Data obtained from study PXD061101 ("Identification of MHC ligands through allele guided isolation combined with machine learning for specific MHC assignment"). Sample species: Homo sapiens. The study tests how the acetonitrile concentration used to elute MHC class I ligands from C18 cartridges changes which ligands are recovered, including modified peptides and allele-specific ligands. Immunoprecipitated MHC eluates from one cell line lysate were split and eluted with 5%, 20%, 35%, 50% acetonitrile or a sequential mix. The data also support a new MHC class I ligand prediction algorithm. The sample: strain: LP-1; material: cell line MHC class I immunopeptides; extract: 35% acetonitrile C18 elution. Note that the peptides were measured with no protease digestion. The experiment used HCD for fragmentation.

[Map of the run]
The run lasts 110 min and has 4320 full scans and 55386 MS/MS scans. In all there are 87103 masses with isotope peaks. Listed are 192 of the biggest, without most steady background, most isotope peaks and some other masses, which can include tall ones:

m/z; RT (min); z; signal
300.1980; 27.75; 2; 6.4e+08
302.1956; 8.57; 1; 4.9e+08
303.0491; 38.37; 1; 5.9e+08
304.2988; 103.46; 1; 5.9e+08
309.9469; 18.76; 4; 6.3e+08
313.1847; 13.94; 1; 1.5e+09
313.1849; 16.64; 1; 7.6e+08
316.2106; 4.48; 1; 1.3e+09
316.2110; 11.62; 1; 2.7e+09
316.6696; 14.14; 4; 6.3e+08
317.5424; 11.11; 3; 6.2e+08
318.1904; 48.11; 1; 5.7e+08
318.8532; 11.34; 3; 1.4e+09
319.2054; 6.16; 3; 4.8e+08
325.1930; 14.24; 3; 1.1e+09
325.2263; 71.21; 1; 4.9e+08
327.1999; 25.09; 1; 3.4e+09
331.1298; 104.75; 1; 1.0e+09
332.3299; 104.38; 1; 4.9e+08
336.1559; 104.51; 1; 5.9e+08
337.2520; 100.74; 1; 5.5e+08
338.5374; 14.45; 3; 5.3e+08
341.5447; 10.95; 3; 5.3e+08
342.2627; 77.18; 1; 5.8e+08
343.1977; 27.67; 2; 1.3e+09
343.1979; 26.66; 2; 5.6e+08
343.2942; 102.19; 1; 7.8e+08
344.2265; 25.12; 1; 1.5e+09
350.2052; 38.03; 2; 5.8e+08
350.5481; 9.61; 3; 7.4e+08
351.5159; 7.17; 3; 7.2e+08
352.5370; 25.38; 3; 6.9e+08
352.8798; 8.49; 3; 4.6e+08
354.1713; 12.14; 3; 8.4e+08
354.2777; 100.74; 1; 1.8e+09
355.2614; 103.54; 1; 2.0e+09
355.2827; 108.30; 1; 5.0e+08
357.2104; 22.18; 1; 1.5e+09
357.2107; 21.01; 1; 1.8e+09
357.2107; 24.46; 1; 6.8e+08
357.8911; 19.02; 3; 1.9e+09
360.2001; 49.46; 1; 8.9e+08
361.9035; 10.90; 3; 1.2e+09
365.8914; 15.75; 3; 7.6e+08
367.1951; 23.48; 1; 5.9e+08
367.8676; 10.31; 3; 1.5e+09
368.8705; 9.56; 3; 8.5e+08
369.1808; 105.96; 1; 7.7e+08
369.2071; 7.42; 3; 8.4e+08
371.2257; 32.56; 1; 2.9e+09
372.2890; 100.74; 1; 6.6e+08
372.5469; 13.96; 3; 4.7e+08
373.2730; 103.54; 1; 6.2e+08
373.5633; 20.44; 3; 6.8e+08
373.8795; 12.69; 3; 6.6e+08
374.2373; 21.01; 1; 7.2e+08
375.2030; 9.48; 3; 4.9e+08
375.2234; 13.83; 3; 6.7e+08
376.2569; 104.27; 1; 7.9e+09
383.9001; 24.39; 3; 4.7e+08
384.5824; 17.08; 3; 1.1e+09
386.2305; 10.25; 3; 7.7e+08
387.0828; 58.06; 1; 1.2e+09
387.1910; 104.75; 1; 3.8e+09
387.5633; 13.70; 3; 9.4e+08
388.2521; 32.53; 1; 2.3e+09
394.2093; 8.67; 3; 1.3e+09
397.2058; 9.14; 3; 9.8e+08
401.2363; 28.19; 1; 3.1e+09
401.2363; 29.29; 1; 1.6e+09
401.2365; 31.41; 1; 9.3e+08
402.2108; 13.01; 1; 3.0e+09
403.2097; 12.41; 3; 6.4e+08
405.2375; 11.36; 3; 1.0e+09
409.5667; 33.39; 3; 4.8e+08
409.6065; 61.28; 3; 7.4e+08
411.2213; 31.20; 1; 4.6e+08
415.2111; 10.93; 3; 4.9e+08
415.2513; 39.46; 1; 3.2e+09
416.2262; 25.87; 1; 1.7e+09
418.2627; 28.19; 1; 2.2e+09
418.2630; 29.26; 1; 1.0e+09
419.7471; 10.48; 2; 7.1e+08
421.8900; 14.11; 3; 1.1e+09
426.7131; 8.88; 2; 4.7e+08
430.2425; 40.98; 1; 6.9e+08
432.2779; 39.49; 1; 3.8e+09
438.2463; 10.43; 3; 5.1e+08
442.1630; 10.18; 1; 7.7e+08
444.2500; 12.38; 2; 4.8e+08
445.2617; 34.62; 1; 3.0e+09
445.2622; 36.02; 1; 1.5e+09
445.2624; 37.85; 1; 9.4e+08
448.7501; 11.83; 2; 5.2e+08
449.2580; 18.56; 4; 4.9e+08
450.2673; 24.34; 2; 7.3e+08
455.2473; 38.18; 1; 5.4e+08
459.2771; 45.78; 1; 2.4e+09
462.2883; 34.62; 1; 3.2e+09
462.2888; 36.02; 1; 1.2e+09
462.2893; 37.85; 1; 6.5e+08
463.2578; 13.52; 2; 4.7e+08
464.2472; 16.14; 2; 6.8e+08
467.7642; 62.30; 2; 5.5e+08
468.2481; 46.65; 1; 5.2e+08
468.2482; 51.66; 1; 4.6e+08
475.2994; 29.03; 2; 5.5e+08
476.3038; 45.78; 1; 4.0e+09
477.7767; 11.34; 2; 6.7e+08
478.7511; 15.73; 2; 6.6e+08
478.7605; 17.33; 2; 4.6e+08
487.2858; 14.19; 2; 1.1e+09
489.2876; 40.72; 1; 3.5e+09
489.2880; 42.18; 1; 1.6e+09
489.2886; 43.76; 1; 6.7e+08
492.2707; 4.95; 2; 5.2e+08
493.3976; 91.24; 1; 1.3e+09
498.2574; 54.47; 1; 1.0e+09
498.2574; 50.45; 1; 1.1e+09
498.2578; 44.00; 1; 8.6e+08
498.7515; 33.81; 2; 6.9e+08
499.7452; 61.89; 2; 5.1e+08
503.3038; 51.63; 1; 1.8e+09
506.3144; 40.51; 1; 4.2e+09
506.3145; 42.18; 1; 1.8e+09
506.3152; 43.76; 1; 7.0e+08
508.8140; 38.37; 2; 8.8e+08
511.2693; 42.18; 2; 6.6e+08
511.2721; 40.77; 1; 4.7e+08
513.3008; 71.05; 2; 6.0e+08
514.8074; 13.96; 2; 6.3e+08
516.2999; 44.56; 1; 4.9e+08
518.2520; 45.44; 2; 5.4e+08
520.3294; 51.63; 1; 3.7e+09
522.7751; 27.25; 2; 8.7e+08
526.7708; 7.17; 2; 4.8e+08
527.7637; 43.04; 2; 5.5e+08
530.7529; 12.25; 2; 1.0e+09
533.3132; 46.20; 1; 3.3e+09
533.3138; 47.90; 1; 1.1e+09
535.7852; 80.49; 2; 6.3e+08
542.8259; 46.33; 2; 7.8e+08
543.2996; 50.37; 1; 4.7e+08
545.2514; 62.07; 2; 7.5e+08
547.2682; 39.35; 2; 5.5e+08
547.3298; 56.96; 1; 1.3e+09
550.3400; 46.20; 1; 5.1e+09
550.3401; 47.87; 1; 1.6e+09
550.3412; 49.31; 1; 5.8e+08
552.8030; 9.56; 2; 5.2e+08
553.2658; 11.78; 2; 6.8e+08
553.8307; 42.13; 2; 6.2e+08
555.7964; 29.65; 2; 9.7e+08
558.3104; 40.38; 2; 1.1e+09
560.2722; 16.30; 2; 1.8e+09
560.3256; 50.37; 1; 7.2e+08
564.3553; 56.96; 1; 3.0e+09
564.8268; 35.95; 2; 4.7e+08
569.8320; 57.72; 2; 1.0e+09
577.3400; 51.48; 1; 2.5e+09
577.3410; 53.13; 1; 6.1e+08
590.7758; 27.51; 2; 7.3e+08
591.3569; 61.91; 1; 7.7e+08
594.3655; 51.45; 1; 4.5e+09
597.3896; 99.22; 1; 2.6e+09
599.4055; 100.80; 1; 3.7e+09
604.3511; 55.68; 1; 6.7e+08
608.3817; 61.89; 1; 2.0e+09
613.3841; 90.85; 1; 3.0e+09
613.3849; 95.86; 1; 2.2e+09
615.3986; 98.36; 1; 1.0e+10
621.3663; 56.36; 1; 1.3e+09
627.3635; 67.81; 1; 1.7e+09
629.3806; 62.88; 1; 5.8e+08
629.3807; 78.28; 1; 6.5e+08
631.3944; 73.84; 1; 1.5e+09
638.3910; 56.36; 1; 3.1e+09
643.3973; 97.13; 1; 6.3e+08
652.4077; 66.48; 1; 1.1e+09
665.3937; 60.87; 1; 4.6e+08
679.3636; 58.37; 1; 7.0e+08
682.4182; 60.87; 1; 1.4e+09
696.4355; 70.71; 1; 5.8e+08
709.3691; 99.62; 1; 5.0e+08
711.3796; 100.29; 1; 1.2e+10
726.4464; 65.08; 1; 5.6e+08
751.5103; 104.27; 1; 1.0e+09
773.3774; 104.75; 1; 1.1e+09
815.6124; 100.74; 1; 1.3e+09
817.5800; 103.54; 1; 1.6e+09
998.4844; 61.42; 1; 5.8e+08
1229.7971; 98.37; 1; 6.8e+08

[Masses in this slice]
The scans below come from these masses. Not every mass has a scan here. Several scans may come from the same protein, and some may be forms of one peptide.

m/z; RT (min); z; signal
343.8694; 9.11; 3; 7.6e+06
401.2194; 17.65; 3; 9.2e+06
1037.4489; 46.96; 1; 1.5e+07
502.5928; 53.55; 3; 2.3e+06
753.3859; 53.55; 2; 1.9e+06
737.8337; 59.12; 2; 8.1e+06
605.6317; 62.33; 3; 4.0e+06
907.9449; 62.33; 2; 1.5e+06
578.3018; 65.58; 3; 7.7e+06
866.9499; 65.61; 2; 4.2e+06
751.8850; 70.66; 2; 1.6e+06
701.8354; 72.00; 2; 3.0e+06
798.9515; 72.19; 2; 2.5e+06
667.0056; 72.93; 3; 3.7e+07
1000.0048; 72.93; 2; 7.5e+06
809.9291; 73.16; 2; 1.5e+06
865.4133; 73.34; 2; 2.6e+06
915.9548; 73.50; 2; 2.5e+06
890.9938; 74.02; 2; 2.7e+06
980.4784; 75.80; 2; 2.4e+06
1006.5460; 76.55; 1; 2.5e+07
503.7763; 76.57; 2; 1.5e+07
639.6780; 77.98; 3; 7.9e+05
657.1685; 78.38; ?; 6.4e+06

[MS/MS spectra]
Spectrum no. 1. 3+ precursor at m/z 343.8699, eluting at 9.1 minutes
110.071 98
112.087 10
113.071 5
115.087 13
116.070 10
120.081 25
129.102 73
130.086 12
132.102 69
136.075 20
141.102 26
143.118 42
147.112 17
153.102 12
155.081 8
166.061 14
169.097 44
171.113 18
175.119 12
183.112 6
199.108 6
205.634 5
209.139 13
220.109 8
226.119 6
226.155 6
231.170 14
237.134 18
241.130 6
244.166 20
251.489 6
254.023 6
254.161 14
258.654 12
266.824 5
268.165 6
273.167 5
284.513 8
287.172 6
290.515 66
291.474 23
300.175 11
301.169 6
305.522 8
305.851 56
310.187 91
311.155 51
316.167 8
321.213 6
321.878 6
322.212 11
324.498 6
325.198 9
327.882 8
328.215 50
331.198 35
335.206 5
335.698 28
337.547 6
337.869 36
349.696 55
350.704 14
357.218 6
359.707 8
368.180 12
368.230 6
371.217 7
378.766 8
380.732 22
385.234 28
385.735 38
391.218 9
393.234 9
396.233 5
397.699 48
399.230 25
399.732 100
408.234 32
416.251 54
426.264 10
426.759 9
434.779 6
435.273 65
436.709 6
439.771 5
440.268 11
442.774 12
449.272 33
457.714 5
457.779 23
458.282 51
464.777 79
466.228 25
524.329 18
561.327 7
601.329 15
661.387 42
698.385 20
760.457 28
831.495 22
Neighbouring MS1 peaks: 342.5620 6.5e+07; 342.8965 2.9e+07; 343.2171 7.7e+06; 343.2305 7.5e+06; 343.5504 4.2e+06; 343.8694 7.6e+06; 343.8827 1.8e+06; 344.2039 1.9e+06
Peak assignments: y1 +L at 132.102 | y2 +V at 231.170 | y3 +H at 368.230 | y4 +R at 524.329 | y5 +H at 661.387 | y5(2+) at 331.198 | y6 +V at 760.457 | y6(2+) at 380.732 | y7 +A at 831.495 | y7(2+) at 416.251 | y8(2+) +P at 464.777 | y8(3+) at 310.187 | b2 +TP at 199.108 | b7-H2O(2+) at 391.218 | a2 at 171.113 | precursor-H2O(3+) at 337.869 | internal PAV at 268.165 | internal VHR at 393.234 | internal PAVHR at 561.327 | internal PAVHRH at 698.385 | imm(H) at 110.071 | imm(R-NH3) at 112.087
Match: TPAVHRHVL
Posterior probability: 99%
Protein: Glutathione synthetase (GSS, P48637)

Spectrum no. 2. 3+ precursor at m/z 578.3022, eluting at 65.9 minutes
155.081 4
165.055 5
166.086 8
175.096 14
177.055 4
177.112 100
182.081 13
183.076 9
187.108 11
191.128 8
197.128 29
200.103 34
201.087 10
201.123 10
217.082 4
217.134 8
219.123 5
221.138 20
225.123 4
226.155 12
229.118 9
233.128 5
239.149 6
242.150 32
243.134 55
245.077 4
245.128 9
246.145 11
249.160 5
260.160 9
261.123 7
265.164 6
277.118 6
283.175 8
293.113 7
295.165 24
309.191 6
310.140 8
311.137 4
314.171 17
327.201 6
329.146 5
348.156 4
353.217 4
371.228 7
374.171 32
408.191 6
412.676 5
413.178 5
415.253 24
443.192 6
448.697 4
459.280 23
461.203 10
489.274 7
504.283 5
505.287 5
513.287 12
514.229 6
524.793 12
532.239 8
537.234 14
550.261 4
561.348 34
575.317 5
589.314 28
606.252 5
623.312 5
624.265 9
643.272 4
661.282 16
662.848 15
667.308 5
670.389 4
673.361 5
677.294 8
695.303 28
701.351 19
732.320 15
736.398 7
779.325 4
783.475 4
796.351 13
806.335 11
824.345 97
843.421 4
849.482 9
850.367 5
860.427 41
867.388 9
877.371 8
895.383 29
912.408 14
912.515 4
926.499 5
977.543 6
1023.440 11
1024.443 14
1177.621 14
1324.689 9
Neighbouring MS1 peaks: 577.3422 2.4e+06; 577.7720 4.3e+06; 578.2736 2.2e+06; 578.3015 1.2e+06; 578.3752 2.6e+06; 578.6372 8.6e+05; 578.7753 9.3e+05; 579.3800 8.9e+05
Peak assignments: y2 +LN at 246.145 | b5 at 623.312 | b6 +I at 736.398 | b7 +I at 849.482 | b8 +Q at 977.543 | b8(2+) at 489.274 | b9(2+) +A at 524.793 | b10 +E at 1177.621 | b10(2+) at 589.314 | b11 +F at 1324.689 | b11(2+) at 662.848 | y2-NH3 at 229.118 | y5-H2O at 667.308 | y7-NH3 at 867.388
Match: KEEHVIIQAEFYLN
Posterior probability: 90%
Protein: HLA class II histocompatibility antigen, DR alpha chain (HLA-DRA, P01903)

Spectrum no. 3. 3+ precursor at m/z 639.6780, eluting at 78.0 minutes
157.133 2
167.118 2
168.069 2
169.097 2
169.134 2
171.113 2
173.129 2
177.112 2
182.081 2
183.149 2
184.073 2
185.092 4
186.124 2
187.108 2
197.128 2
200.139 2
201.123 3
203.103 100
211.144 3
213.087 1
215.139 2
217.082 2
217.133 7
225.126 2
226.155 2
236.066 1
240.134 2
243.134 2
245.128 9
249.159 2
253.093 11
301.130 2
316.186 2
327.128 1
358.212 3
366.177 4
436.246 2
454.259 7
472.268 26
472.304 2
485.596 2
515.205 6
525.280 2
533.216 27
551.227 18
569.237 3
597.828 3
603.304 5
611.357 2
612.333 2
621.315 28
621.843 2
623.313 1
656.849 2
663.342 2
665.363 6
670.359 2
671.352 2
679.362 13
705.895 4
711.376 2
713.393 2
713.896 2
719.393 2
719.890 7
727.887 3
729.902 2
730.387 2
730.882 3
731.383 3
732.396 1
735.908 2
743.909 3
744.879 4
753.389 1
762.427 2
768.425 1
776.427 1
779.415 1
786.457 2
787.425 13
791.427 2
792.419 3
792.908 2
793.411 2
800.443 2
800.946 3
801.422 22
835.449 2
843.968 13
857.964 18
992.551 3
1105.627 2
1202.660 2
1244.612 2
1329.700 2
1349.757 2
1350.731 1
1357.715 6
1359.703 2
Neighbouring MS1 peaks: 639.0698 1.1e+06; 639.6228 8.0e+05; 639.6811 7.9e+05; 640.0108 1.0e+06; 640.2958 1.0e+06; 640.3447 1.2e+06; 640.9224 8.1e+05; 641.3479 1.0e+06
Peak assignments: y2 +PS at 203.103 | y3 +L at 316.186 | y12(2+) at 776.427 | b2 +DH at 253.093 | b3 +L at 366.177 | b10 at 1357.715 | b10(2+) at 679.362 | b11(2+) +P at 727.887 | b12(2+) +F at 801.422 | b13(2+) +L at 857.964 | y2-H2O at 185.092 | b10-H2O(2+) at 670.359 | b12-H2O(2+) at 792.419 | b12-NH3(2+) at 792.908 | internal LPF at 358.212 | b12-NH3(2+)+i at 793.411
Match: DHLFRKFHYLPFLPS
Posterior probability: 99%
Protein: HLA class II histocompatibility antigen, DR alpha chain (HLA-DRA, P01903)

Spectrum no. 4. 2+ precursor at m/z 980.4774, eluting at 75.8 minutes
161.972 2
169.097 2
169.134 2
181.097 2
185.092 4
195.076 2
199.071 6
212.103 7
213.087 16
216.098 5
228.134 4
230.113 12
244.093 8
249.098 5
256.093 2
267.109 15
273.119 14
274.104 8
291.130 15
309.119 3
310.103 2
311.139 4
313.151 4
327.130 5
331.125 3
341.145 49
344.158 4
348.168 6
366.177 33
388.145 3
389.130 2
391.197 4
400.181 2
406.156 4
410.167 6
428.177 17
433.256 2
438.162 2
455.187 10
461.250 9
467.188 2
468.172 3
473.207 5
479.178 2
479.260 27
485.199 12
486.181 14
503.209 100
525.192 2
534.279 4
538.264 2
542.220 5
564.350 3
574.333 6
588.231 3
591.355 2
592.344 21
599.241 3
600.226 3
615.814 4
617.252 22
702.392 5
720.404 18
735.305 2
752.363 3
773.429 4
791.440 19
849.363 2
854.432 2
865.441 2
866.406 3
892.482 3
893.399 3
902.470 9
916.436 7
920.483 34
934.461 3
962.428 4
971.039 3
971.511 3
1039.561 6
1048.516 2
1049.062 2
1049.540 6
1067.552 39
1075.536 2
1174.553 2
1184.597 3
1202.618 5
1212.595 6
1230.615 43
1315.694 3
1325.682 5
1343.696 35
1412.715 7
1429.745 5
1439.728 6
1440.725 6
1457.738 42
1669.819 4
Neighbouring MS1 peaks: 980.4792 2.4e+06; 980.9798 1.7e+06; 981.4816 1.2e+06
Peak assignments: y3 +QSG at 291.130 | y4 +D at 406.156 | y5 +P at 503.209 | y6 +N at 617.252 | y8 +YL at 893.399 | b2 +EH at 267.109 | b3 +V at 366.177 | b4 +I at 479.260 | b5 +I at 592.344 | b6 +Q at 720.404 | b7 +A at 791.440 | b8 +E at 920.483 | b9 +F at 1067.552 | b9(2+) at 534.279 | b10 +Y at 1230.615 | b10(2+) at 615.814 | b11 +L at 1343.696 | b12 +N at 1457.738 | b14 +PD at 1669.819 | y3-H2O at 273.119 | y3-NH3 at 274.104 | y4-H2O at 388.145 | y4-NH3 at 389.130 | y5-H2O at 485.199 | y5-NH3 at 486.181 | y6-H2O at 599.241 | y6-NH3 at 600.226 | b2-H2O at 249.098 | b3-H2O at 348.168 | b4-H2O at 461.250 | b5-H2O at 574.333 | b6-H2O at 702.392 | b7-H2O at 773.429 | b8-H2O at 902.470 | b9-H2O at 1049.540 | b10-H2O at 1212.595 | b11-H2O at 1325.682 | b12-H2O at 1439.728 | b12-NH3 at 1440.725 | a5 at 564.350 | a8 at 892.482 | a9 at 1039.561 | a10 at 1202.618 | a11 at 1315.694 | a12 at 1429.745 | internal PD-CO at 185.092 | internal NP at 212.103 | internal PD at 213.087 | internal QS at 216.098 | internal LN at 228.134 | internal DQ at 244.093 | internal FY at 311.139 | internal NPD at 327.130 | internal DQS at 331.125 | internal PDQ at 341.145 | internal YLN at 391.197 | internal PDQS at 428.177 | internal NPDQ at 455.187 | internal FYLN at 538.264
Match: EHVIIQAEFYLNPDQSG
Posterior probability: 99%
Protein: HLA class II histocompatibility antigen, DR alpha chain (HLA-DRA, P01903)

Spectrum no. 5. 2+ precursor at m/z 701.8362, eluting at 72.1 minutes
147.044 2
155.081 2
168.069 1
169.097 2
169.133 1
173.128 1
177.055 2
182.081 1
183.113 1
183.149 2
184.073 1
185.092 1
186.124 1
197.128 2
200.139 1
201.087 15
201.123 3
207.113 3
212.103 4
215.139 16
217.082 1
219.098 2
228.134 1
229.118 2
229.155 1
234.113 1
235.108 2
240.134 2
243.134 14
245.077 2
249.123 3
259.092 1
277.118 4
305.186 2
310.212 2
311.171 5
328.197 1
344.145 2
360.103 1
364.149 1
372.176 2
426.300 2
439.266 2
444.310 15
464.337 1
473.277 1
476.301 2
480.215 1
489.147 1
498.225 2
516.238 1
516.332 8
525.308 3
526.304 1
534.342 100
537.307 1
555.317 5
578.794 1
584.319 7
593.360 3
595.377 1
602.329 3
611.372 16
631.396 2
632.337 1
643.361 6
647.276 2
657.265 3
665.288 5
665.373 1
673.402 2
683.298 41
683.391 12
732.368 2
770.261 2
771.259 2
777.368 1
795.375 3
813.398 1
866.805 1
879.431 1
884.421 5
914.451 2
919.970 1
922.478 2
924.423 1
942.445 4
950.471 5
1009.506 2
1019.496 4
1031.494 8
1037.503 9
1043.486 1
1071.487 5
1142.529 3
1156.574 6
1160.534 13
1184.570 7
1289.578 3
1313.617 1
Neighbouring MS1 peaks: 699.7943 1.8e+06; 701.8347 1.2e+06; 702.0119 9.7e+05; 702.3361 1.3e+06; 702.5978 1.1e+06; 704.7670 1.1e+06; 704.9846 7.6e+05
Peak assignments: y2 +EA at 219.098 | y8 at 884.421 | y9 +F at 1031.494 | y10 +E at 1160.534 | y11 +E at 1289.578 | b2 +LE at 243.134 | b3 +E at 372.176 | b6 +FGR at 732.368 | b7 +F at 879.431 | b8 +A at 950.471 | b9 +S at 1037.503 | b10 +F at 1184.570 | b11 +E at 1313.617 | y2-H2O at 201.087 | y10-H2O at 1142.529 | b9-H2O at 1019.496 | a2 at 215.139 | a8 at 922.478 | a9 at 1009.506 | a10 at 1156.574 | internal SFE at 364.149
Match: LEEFGRFASFEA
Posterior probability: 99%
Protein: HLA class II histocompatibility antigen, DR alpha chain (HLA-DRA, P01903)

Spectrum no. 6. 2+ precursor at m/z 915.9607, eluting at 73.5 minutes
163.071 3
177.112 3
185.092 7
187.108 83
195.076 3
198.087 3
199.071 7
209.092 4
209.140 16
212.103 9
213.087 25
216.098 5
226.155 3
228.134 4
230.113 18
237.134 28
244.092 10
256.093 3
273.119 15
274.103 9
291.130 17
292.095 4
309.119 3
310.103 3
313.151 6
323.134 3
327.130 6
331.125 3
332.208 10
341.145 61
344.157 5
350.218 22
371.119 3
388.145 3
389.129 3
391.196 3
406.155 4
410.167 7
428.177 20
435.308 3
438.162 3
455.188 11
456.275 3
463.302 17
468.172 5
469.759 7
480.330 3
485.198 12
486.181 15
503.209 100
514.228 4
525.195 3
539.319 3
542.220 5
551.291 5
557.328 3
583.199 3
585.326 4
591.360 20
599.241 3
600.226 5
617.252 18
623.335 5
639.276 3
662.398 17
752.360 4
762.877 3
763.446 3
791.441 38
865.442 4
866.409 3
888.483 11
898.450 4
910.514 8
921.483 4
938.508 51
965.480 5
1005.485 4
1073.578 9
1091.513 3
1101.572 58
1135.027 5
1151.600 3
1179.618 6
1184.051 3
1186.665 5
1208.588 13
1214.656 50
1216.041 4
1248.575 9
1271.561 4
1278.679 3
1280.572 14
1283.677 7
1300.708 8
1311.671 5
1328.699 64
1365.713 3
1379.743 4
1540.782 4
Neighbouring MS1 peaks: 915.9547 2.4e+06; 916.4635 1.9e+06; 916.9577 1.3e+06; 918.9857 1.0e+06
Against scan 4, the neutral mass is about 129.03 Da lighter. Shared peaks include scan 4's y3, y4, y5 and y6. Shifted by that mass: that scan's b4 to 350.218 (b3 here), b5 to 463.302 (b4 here), b6 to 591.360 (b5 here), b7 to 662.398 (b6 here), b8 to 791.441 (b7 here).
Peak assignments: y2 +SG at 163.071 | y3 +Q at 291.130 | y4 +D at 406.155 | y5 +P at 503.209 | y6 +N at 617.252 | b2 +HV at 237.134 | b3 +I at 350.218 | b4 +I at 463.302 | b5 +Q at 591.360 | b6 +A at 662.398 | b7 +E at 791.441 | b8 +F at 938.508 | b8(2+) at 469.759 | b9 +Y at 1101.572 | b9(2+) at 551.291 | b10 +L at 1214.656 | b11 +N at 1328.699 | b13 +PD at 1540.782 | y3-H2O at 273.119 | y3-NH3 at 274.103 | y4-H2O at 388.145 | y4-NH3 at 389.129 | y5-H2O at 485.198 | y5-NH3 at 486.181 | y6-H2O at 599.241 | y6-NH3 at 600.226 | b3-H2O at 332.208 | b8-NH3 at 921.483 | b11-NH3 at 1311.671 | a2 at 209.140 | a4 at 435.308 | a7 at 763.446 | a8 at 910.514 | a9 at 1073.578 | a10 at 1186.665 | a11 at 1300.708 | internal PD-CO at 185.092 | internal QS-H2O at 198.087 | internal NP at 212.103 | internal PD at 213.087 | internal QS at 216.098 | internal LN at 228.134 | internal DQ at 244.092 | internal NPD at 327.130 | internal DQS at 331.125 | internal PDQ at 341.145 | internal YLN at 391.196 | internal PDQS at 428.177 | internal NPDQ at 455.188
Match: HVIIQAEFYLNPDQSG
Posterior probability: 90%
Protein: HLA class II histocompatibility antigen, DR alpha chain (HLA-DRA, P01903)

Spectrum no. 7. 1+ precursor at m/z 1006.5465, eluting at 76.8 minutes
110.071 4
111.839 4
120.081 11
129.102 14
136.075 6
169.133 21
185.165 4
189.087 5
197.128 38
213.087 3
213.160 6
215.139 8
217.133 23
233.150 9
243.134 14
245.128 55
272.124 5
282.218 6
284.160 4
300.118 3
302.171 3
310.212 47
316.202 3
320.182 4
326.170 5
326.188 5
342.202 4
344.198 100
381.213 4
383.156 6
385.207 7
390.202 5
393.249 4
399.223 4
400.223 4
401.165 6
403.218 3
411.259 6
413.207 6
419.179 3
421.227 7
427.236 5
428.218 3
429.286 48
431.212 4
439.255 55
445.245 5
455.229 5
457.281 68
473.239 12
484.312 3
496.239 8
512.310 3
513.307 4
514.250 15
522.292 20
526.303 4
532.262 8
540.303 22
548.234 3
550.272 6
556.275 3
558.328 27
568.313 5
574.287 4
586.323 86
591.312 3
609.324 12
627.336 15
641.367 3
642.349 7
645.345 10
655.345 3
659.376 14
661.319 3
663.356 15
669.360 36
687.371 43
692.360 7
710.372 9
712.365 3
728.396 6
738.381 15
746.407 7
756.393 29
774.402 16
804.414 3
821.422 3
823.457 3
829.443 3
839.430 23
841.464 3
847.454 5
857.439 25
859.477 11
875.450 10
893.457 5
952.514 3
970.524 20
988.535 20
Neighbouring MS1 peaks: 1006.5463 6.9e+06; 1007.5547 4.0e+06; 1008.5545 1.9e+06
Peak assignments: y2 +TL at 233.150 | y3 +S at 320.182 | y4 +T at 421.227 | y5 +E at 550.272 | y6 +I at 663.356 | y8 +PV at 859.477 | b2 +FP at 245.128 | b3 +V at 344.198 | b4 +I at 457.281 | b5 +E at 586.323 | b6 +T at 687.371 | b7 +S at 774.402 | b8 +T at 875.450 | y2-H2O at 215.139 | y3-H2O at 302.171 | y4-H2O at 403.218 | y5-H2O at 532.262 | y6-H2O at 645.345 | y8-H2O at 841.464 | b5-H2O at 568.313 | b6-H2O at 669.360 | b7-H2O at 756.393 | b8-H2O at 857.439 | a2 at 217.133 | a3 at 316.202 | a4 at 429.286 | a5 at 558.328 | a6 at 659.376 | a7 at 746.407 | a8 at 847.454 | precursor-H2O at 988.535 | internal PV-CO at 169.133 | internal VI-CO at 185.165 | internal TS at 189.087 | internal PV at 197.128 | internal VI at 213.160 | internal IE at 243.134 | internal PVI at 310.212 | internal VIE at 342.202 | internal ETST at 419.179 | internal IETS at 431.212 | internal PVIE at 439.255 | internal PVIET at 540.303 | internal PVIETS at 627.336 | imm(F) at 120.081
Match: FPVIETSTL
Posterior probability: 99%
Protein: GTP-binding protein 4 (GTPBP4, Q9BZE4)

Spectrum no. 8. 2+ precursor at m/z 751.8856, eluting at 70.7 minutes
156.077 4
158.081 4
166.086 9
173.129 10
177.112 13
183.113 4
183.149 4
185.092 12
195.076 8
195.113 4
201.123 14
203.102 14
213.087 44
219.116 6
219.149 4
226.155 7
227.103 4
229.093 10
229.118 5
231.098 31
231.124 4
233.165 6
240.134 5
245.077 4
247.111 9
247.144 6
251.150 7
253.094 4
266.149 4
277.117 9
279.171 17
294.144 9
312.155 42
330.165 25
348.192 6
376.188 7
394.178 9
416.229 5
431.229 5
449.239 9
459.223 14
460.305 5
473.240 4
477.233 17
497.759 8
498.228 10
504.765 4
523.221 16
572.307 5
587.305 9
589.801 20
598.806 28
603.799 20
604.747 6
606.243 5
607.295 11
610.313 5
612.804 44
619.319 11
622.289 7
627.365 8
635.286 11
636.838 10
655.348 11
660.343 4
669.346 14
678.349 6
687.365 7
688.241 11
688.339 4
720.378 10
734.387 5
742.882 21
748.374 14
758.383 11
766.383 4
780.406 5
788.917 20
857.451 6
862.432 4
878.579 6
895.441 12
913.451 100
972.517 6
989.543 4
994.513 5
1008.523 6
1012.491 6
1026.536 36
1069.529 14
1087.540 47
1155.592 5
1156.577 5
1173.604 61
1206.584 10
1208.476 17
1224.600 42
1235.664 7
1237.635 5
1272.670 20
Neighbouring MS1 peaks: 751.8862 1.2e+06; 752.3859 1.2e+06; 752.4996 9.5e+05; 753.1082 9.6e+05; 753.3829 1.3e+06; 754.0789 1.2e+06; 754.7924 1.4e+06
Peak assignments: y1 +F at 166.086 | y2 +L at 279.171 | y3 +H at 416.229 | y7 at 913.451 | y8 +L at 1026.536 | y9 +F at 1173.604 | y9(2+) at 587.305 | y10 +V at 1272.670 | y10(2+) at 636.838 | b2 +ET at 231.098 | b3 +V at 330.165 | b4 +F at 477.233 | b6 +LP at 687.365 | b8 +RE at 972.517 | b9 +D at 1087.540 | b10 +H at 1224.600 | b10(2+) at 612.804 | b11(2+) +L at 669.346 | y7-H2O at 895.441 | y8-H2O at 1008.523 | y8-H2O(2+) at 504.765 | y9-H2O at 1155.592 | y9-NH3 at 1156.577 | b2-H2O at 213.087 | b3-H2O at 312.155 | b4-H2O at 459.223 | b5-H2O at 572.307 | b9-H2O at 1069.529 | b10-H2O at 1206.584 | b10-H2O(2+) at 603.799 | b11-H2O(2+) at 660.343 | a2 at 203.102 | a4 at 449.239 | precursor-H2O(2+) at 742.882 | internal TV-CO at 173.129 | internal TV-H2O at 183.113 | internal TV at 201.123 | internal VF-CO at 219.149 | internal ED at 245.077 | internal VF at 247.144 | internal HL at 251.150 | internal DH at 253.094 | internal TVF at 348.192 | internal PRED at 498.228 | internal PREDH at 635.286 | internal PREDHL at 748.374
Match: ETVFLPREDHLF
Posterior probability: 99%
Protein: HLA class II histocompatibility antigen, DR alpha chain (HLA-DRA, P01903)

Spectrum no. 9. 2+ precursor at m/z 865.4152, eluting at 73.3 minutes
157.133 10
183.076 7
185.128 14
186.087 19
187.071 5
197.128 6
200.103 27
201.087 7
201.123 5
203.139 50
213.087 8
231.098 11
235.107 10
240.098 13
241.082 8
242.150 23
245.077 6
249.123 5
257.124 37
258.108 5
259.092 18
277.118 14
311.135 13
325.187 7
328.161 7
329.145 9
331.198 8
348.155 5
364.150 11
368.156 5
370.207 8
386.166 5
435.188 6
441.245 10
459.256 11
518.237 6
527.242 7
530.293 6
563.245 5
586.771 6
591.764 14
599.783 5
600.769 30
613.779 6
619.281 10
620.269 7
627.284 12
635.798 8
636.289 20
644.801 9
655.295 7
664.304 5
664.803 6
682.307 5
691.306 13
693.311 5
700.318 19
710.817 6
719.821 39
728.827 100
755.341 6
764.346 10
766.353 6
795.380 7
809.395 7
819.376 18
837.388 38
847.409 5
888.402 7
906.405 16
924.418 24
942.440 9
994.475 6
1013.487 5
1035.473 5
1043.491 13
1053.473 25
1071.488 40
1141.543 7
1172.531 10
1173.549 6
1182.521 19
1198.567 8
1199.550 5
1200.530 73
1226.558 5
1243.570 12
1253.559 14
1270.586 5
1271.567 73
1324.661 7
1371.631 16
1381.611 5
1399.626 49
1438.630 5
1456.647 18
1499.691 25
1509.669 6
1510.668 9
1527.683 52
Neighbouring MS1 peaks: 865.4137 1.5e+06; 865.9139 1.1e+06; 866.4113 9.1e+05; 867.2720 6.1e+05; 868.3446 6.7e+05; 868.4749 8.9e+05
Peak assignments: y2 +LA at 203.139 | y4 +GA at 331.198 | y5 +Q at 459.256 | y6 +A at 530.293 | y13 at 1324.661 | b2 +EE at 259.092 | b5 +FGR at 619.281 | b6 +F at 766.353 | b7 +A at 837.388 | b8 +S at 924.418 | b9 +F at 1071.488 | b10 +E at 1200.530 | b10(2+) at 600.769 | b11 +A at 1271.567 | b11(2+) at 636.289 | b12 +Q at 1399.626 | b12(2+) at 700.318 | b13 +G at 1456.647 | b13(2+) at 728.827 | b14 +A at 1527.683 | b14(2+) at 764.346 | y2-H2O at 185.128 | b2-H2O at 241.082 | b7-H2O at 819.376 | b8-H2O at 906.405 | b9-H2O at 1053.473 | b9-H2O(2+) at 527.242 | b10-H2O at 1182.521 | b10-H2O(2+) at 591.764 | b11-H2O at 1253.559 | b11-H2O(2+) at 627.284 | b12-H2O at 1381.611 | b12-H2O(2+) at 691.306 | b13-H2O at 1438.630 | b13-H2O(2+) at 719.821 | b14-H2O at 1509.669 | b14-NH3 at 1510.668 | b14-H2O(2+) at 755.341 | a2 at 231.098 | a7 at 809.395 | a9 at 1043.491 | a10 at 1172.531 | a11 at 1243.570 | a12 at 1371.631 | a14 at 1499.691 | internal EA-H2O at 183.076 | internal QG at 186.087 | internal AQ at 200.103 | internal EA at 201.087 | internal SF at 235.107 | internal GAL at 242.150 | internal EF-CO at 249.123 | internal AQG at 257.124 | internal EF at 277.118 | internal EAQ-H2O at 311.135 | internal AQGA at 328.161 | internal EAQ at 329.145 | internal FEA at 348.155 | internal SFE at 364.150 | internal QGAL at 370.207 | internal EAQG at 386.166 | internal ASFE at 435.188
Match: EEFGRFASFEAQGALA
Posterior probability: 99%
Protein: HLA class II histocompatibility antigen, DR alpha chain (HLA-DRA, P01903)

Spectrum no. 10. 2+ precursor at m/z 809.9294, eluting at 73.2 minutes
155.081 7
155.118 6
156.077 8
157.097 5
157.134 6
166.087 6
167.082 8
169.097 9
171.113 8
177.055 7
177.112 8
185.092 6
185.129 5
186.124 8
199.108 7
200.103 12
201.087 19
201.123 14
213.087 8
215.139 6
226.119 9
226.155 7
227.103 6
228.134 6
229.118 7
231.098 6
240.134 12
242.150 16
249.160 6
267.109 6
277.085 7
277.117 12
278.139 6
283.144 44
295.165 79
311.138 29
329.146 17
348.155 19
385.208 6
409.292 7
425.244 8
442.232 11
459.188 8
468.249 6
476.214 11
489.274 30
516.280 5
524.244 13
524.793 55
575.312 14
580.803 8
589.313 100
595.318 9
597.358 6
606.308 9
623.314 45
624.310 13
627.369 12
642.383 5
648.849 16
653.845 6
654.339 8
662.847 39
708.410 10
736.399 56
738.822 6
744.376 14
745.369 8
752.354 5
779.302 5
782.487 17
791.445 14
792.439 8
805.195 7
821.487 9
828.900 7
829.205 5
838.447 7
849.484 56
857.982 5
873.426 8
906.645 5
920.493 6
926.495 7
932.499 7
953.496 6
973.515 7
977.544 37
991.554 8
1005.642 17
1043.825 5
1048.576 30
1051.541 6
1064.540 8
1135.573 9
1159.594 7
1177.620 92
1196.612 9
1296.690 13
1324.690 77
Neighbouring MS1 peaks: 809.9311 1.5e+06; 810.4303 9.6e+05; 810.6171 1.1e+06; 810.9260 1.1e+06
Compared with scan 2, this peptide measures about 114.04 Da lighter. Recurring here: that scan's b7, b8, b8(2+), b9(2+), b10, b10(2+), b11 and b11(2+).
Peak assignments: y2 +YL at 295.165 | y3 +F at 442.232 | b4 at 524.244 | b5 +V at 623.314 | b6 +I at 736.399 | b7 +I at 849.484 | b7(2+) at 425.244 | b8 +Q at 977.544 | b8(2+) at 489.274 | b9 +A at 1048.576 | b9(2+) at 524.793 | b10 +E at 1177.620 | b10(2+) at 589.313 | b11 +F at 1324.690 | b11(2+) at 662.847 | b12(2+) +Y at 744.376 | y6-H2O at 752.354 | b2-H2O at 240.134 | b9-NH3(2+) at 516.280 | b10-NH3(2+) at 580.803 | b11-H2O(2+) at 653.845 | b11-NH3(2+) at 654.339 | a5 at 595.318 | a7 at 821.487 | a11 at 1296.690 | internal QA at 200.103 | internal AE at 201.087 | internal IQ at 242.150 | internal EH at 267.109 | internal EF at 277.117 | internal FY-CO at 283.144 | internal FY at 311.138 | internal QAE at 329.146 | internal AEF at 348.155 | internal QAEF at 476.214
Match: KEEHVIIQAEFYL
Posterior probability: 99%
Protein: HLA class II histocompatibility antigen, DR alpha chain (HLA-DRA, P01903)

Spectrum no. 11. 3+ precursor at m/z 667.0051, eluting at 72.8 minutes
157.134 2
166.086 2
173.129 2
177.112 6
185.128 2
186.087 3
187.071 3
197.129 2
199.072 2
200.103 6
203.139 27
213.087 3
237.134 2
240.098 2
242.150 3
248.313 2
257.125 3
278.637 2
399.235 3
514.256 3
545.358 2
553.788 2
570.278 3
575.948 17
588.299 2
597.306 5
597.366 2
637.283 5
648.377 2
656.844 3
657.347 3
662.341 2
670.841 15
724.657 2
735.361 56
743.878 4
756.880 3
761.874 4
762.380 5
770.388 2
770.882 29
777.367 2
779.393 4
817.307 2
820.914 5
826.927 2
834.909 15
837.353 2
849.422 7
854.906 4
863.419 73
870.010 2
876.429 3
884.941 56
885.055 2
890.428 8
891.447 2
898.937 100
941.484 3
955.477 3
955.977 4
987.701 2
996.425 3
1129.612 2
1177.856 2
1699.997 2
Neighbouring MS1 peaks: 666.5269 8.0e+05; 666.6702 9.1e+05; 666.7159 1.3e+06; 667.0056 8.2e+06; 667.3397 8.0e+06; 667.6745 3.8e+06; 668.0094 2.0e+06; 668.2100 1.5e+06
Against scan 9, the neutral mass is about 269.18 Da heavier. The peaks in common include that scan's y2. Moved by the same mass, divided by the ion's charge: scan 9's b10(2+) to 735.361 (b12(2+) here), b11(2+) to 770.882 (b13(2+) here), b12(2+) to 834.909 (b14(2+) here), b13(2+) to 863.419 (b15(2+) here), b14(2+) to 898.937 (b16(2+) here).
Peak assignments: y2 +LA at 203.139 | b3 +RLE at 399.235 | b9(2+) at 553.788 | b10(2+) +S at 597.306 | b11(2+) +F at 670.841 | b12(2+) +E at 735.361 | b13(2+) +A at 770.882 | b14(2+) +Q at 834.909 | b15(2+) +G at 863.419 | b16(2+) +A at 898.937 | b17(2+) +L at 955.477 | y2-H2O at 185.128 | b10-H2O(2+) at 588.299 | b13-H2O(2+) at 761.874 | b15-NH3(2+) at 854.906 | b16-NH3(2+) at 890.428 | internal QG at 186.087 | internal AQ at 200.103 | internal GAL at 242.150 | internal AQG at 257.125 | b13-H2O(2+)+i at 762.380 | b17(2+)+i at 955.977
Match: RLEEFGRFASFEAQGALA
Posterior probability: 99%
Protein: HLA class II histocompatibility antigen, DR alpha chain (HLA-DRA, P01903)

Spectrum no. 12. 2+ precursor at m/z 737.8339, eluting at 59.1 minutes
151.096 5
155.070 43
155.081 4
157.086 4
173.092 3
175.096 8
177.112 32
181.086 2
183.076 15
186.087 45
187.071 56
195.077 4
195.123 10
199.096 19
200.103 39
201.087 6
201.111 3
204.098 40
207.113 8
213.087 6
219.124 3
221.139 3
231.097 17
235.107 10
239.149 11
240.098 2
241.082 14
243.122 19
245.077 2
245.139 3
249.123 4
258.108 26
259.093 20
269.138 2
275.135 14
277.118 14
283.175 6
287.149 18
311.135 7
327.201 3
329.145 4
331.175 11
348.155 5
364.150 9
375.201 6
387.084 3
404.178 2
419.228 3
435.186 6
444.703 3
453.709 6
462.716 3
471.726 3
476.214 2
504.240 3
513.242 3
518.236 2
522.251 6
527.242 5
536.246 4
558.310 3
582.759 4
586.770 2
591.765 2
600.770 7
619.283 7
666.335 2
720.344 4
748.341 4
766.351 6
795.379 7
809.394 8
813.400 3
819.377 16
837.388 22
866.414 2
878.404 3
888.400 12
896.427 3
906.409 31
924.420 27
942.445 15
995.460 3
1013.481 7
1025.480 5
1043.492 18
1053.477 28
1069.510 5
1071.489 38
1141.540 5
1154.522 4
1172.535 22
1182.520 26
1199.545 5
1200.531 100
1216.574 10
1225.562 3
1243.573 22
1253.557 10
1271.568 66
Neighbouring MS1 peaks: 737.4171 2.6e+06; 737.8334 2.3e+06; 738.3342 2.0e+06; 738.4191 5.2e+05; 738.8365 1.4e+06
Compared with scan 9, the neutral mass is about 255.16 Da lighter. Shared peaks include scan 9's b5, b6, b7, b8, b9, b10, b10(2+) and b11. Moved by the same mass: that scan's y5 to 204.098 (y2 here), y6 to 275.135 (y3 here), y13 to 1069.510 (y10 here).
Peak assignments: y2 +QG at 204.098 | y3 +A at 275.135 | y4 +E at 404.178 | y10 at 1069.510 | y11 +F at 1216.574 | b2 +EE at 259.093 | b5 +FGR at 619.283 | b6 +F at 766.351 | b7 +A at 837.388 | b8 +S at 924.420 | b8(2+) at 462.716 | b9 +F at 1071.489 | b9(2+) at 536.246 | b10 +E at 1200.531 | b10(2+) at 600.770 | b11 +A at 1271.568 | y2-H2O at 186.087 | y2-NH3 at 187.071 | y3-NH3 at 258.108 | y9-NH3 at 995.460 | y11-NH3 at 1199.545 | b2-H2O at 241.082 | b6-H2O at 748.341 | b7-H2O at 819.377 | b8-H2O at 906.409 | b8-H2O(2+) at 453.709 | b9-H2O at 1053.477 | b9-H2O(2+) at 527.242 | b10-H2O at 1182.520 | b10-H2O(2+) at 591.765 | b11-H2O at 1253.557 | a2 at 231.097 | a7 at 809.394 | a8 at 896.427 | a9 at 1043.492 | a10 at 1172.535 | a11 at 1243.573 | internal EA-CO at 173.092 | internal EA-H2O at 183.076 | internal AQ at 200.103 | internal EA at 201.087 | internal SF-CO at 207.113 | internal SF at 235.107 | internal EF-CO at 249.123 | internal EF at 277.118 | internal EAQ-H2O at 311.135 | internal EAQ at 329.145 | internal FEA at 348.155 | internal SFE at 364.150 | internal ASFE at 435.186 | internal FEAQ at 476.214
Match: EEFGRFASFEAQG
Posterior probability: 99%
Protein: HLA class II histocompatibility antigen, DR alpha chain (HLA-DRA, P01903)

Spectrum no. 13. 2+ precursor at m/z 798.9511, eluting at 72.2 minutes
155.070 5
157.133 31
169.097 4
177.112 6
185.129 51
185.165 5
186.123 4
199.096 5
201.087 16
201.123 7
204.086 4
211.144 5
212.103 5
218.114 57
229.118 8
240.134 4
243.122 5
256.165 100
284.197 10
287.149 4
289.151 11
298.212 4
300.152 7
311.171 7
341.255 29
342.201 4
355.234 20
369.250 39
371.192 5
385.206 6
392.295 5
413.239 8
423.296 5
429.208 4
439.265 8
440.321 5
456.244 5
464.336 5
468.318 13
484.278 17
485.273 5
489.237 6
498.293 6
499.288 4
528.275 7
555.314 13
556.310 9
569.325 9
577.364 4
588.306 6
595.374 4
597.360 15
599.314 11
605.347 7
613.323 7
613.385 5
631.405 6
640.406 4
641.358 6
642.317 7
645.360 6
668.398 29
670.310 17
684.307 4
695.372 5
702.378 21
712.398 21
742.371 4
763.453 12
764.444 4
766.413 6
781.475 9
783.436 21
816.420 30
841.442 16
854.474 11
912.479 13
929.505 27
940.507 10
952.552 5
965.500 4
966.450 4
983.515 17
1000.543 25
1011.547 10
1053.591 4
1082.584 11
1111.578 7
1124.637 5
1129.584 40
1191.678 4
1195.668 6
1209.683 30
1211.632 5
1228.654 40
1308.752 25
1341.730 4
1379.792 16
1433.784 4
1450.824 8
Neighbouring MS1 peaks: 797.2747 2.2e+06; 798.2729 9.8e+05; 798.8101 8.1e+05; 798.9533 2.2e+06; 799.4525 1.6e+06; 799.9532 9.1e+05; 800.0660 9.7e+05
Peak assignments: y2 +AQ at 218.114 | y3 +A at 289.151 | y6 +KEV at 645.360 | y7 +G at 702.378 | y8 +N at 816.420 | y9 +L at 929.505 | y10 +A at 1000.543 | y11 +E at 1129.584 | y12 +V at 1228.654 | y13 +I at 1341.730 | b2 +AL at 185.129 | b3 +A at 256.165 | b4 +I at 369.250 | b5 +V at 468.318 | b6 +E at 597.360 | b7 +A at 668.398 | b8 +L at 781.475 | b10 +NG at 952.552 | b12 +KE at 1209.683 | b12(2+) at 605.347 | b13 +V at 1308.752 | b14 +A at 1379.792 | b15 +A at 1450.824 | y2-NH3 at 201.087 | y4-NH3 at 371.192 | y9-NH3 at 912.479 | y10-NH3 at 983.515 | y11-H2O at 1111.578 | y12-NH3 at 1211.632 | b12-H2O at 1191.678 | a2 at 157.133 | a4 at 341.255 | a5 at 440.321 | a7 at 640.406 | internal GK at 186.123 | internal VE-CO at 201.123 | internal VE at 229.118 | internal AIV at 284.197 | internal LAI at 298.212 | internal IVE at 342.201 | internal AIVE at 413.239 | internal NGKE at 429.208
Match: ALAIVEALNGKEVAAQ
Posterior probability: 99%
Protein: Parkinson disease protein 7 (PARK7, Q99497)

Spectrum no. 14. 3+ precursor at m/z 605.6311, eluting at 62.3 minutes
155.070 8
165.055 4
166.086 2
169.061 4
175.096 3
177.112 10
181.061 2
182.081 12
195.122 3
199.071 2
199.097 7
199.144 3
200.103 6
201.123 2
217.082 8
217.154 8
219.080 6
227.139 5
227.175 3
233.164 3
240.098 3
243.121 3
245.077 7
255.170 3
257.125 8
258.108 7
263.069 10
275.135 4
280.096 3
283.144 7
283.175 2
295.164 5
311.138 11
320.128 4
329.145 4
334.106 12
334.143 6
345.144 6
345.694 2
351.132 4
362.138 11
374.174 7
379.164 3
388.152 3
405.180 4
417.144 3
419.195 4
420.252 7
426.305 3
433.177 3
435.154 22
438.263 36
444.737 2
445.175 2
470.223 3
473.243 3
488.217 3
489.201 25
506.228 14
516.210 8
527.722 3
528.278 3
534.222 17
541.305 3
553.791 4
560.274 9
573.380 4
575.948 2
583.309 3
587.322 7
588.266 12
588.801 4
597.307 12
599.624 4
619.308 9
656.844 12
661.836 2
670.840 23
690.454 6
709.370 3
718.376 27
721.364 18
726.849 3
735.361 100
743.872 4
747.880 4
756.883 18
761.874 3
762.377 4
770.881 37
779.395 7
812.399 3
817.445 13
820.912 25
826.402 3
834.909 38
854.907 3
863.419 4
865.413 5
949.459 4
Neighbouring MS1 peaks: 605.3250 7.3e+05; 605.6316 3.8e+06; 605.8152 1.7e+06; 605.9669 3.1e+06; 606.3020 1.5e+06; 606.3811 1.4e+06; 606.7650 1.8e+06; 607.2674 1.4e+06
Compared with scan 11, this peptide measures about 184.12 Da lighter. Recurring here: that scan's b9(2+), b10(2+), b11(2+), b12(2+), b13(2+), b14(2+) and b15(2+).
Peak assignments: y3 +QGA at 275.135 | b4 at 528.278 | b7(2+) +FGR at 444.737 | b9(2+) +FA at 553.791 | b10(2+) +S at 597.307 | b11(2+) +F at 670.840 | b12(2+) +E at 735.361 | b13(2+) +A at 770.881 | b14(2+) +Q at 834.909 | b15(2+) +G at 863.419 | y3-H2O at 257.125 | y3-NH3 at 258.108 | y4-NH3 at 329.145 | b11-H2O(2+) at 661.836 | b12-NH3(2+) at 726.849 | b13-H2O(2+) at 761.874 | b14-NH3(2+) at 826.402 | b15-NH3(2+) at 854.907 | precursor-H2O(3+) at 599.624 | b13-H2O(2+)+i at 762.377
Match: RLEEFGRFASFEAQGA
Posterior probability: 99%
Protein: HLA class II histocompatibility antigen, DR alpha chain (HLA-DRA, P01903)

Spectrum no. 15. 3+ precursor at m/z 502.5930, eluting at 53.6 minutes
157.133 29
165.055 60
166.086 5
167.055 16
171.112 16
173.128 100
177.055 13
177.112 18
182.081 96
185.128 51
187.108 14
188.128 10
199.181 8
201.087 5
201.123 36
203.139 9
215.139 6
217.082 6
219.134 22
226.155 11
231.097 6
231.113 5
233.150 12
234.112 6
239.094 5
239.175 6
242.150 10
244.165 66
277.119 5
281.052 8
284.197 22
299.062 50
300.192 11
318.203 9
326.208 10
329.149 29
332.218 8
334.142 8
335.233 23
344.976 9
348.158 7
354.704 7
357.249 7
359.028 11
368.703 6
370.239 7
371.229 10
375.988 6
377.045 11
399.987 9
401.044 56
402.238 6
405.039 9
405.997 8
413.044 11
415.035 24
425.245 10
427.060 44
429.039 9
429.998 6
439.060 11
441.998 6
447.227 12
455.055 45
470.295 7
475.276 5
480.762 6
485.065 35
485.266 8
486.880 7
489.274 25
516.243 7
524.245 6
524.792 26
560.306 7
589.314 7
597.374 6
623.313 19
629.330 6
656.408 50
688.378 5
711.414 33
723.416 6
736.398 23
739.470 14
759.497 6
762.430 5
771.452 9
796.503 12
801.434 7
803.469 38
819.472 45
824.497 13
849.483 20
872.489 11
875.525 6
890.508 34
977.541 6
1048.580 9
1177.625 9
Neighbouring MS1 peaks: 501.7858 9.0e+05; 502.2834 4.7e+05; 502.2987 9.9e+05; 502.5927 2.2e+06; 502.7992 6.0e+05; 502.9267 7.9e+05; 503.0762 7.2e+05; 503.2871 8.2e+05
Relative to scan 10, this peptide measures about 113.09 Da lighter. The peaks in common include that scan's b7, b7(2+), b8, b8(2+), b9, b9(2+), b10 and b10(2+). Moved by the same mass: that scan's y2 to 182.081 (y1 here), y3 to 329.149 (y2 here).
Peak assignments: y1 +Y at 182.081 | y2 +F at 329.149 | b4 at 524.245 | b5 +V at 623.313 | b6 +I at 736.398 | b6(2+) at 368.703 | b7 +I at 849.483 | b7(2+) at 425.245 | b8 +Q at 977.541 | b8(2+) at 489.274 | b9 +A at 1048.580 | b9(2+) at 524.792 | b10 +E at 1177.625 | b10(2+) at 589.314 | b8-NH3(2+) at 480.762
Match: KEEHVIIQAEFY
Posterior probability: 99%
Protein: HLA class II histocompatibility antigen, DR alpha chain (HLA-DRA, P01903)

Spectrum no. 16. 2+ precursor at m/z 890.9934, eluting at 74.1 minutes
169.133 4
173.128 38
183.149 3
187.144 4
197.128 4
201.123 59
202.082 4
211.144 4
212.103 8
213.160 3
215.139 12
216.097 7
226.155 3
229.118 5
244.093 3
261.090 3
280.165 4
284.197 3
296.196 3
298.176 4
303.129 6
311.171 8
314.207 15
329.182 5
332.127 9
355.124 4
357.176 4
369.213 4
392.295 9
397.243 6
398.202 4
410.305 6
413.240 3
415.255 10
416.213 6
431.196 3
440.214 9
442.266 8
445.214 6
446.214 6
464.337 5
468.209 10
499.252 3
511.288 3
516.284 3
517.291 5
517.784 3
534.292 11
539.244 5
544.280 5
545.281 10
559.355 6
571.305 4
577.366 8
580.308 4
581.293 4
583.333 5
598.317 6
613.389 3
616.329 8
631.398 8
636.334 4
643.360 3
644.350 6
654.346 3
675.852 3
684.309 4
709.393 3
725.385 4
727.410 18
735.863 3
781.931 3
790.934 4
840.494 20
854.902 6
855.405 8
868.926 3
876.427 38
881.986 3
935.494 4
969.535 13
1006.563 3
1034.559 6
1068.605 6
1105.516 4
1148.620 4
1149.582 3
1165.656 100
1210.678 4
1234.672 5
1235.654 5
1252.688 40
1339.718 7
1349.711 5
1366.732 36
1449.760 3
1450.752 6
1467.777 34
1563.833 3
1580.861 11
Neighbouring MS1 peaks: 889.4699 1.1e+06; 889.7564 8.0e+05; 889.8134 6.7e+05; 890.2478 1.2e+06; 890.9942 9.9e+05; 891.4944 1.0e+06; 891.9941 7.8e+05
Peak assignments: y4 at 442.266 | y5 +E at 571.305 | y6 +R at 727.410 | y7 +L at 840.494 | y8 +E at 969.535 | y9 +V at 1068.605 | y10 +P at 1165.656 | y10(2+) at 583.333 | y11 +S at 1252.688 | y12 +N at 1366.732 | y13 +T at 1467.777 | y14 +L at 1580.861 | y14(2+) at 790.934 | b2 +TV at 201.123 | b3 +L at 314.207 | b4 +T at 415.255 | b6 +NS at 616.329 | b11 at 1210.678 | b12 +E at 1339.718 | y2-H2O at 213.160 | y6-H2O at 709.393 | y10-NH3 at 1148.620 | y11-H2O at 1234.672 | y11-NH3 at 1235.654 | y12-NH3 at 1349.711 | y13-H2O at 1449.760 | y13-NH3 at 1450.752 | y13-H2O(2+) at 725.385 | y14-NH3 at 1563.833 | y14-H2O(2+) at 781.931 | b3-H2O at 296.196 | b4-H2O at 397.243 | b5-H2O at 511.288 | b6-H2O at 598.317 | a2 at 173.128 | precursor-H2O(2+) at 881.986 | internal PV-CO at 169.133 | internal LT-CO at 187.144 | internal PV at 197.128 | internal NS at 202.082 | internal PN at 212.103 | internal LT at 215.139 | internal TN at 216.097 | internal VE at 229.118 | internal TNS at 303.129 | internal PNV at 311.171 | internal LTN at 329.182 | internal NSPV at 398.202 | internal LTNS at 416.213 | internal EPNV at 440.214
Match: TVLTNSPVELREPNVL
Posterior probability: 99%
Protein: HLA class II histocompatibility antigen, DR alpha chain (HLA-DRA, P01903)

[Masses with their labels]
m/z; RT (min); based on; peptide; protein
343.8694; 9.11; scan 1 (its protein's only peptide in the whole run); TPAVHRHVL; GSS (rests on one peptide)
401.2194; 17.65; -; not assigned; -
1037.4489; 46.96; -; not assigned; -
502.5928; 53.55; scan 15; KEEHVIIQAEFY; HLA-DRA
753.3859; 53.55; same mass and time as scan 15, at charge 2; KEEHVIIQAEFY; HLA-DRA
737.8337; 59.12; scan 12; EEFGRFASFEAQG; HLA-DRA
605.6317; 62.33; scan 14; RLEEFGRFASFEAQGA; HLA-DRA
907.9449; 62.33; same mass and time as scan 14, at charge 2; RLEEFGRFASFEAQGA; HLA-DRA
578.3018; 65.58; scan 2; KEEHVIIQAEFYLN; HLA-DRA
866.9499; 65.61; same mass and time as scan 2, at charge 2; KEEHVIIQAEFYLN; HLA-DRA
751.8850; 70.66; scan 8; ETVFLPREDHLF; HLA-DRA
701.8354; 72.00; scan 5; LEEFGRFASFEA; HLA-DRA
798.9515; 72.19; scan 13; ALAIVEALNGKEVAAQ; PARK7
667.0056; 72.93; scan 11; RLEEFGRFASFEAQGALA; HLA-DRA
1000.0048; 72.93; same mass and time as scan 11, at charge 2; RLEEFGRFASFEAQGALA; HLA-DRA
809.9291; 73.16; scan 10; KEEHVIIQAEFYL; HLA-DRA
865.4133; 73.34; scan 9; EEFGRFASFEAQGALA; HLA-DRA
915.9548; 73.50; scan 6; HVIIQAEFYLNPDQSG; HLA-DRA
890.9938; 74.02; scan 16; TVLTNSPVELREPNVL; HLA-DRA
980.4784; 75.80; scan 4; EHVIIQAEFYLNPDQSG; HLA-DRA
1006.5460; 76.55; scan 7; FPVIETSTL; GTPBP4
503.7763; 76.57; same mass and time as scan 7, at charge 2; FPVIETSTL; GTPBP4
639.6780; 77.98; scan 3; DHLFRKFHYLPFLPS; HLA-DRA
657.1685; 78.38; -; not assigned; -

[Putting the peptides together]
- Scans 2, 3, 4, 5, 6, 8, 9, 10, 11, 12, 14, 15 and 16: 13 peptides of HLA class II histocompatibility antigen, DR alpha chain (HLA-DRA, P01903). These scans cover residues 27-45, 69-86, 115-130 and 159-181 of its 254 residues.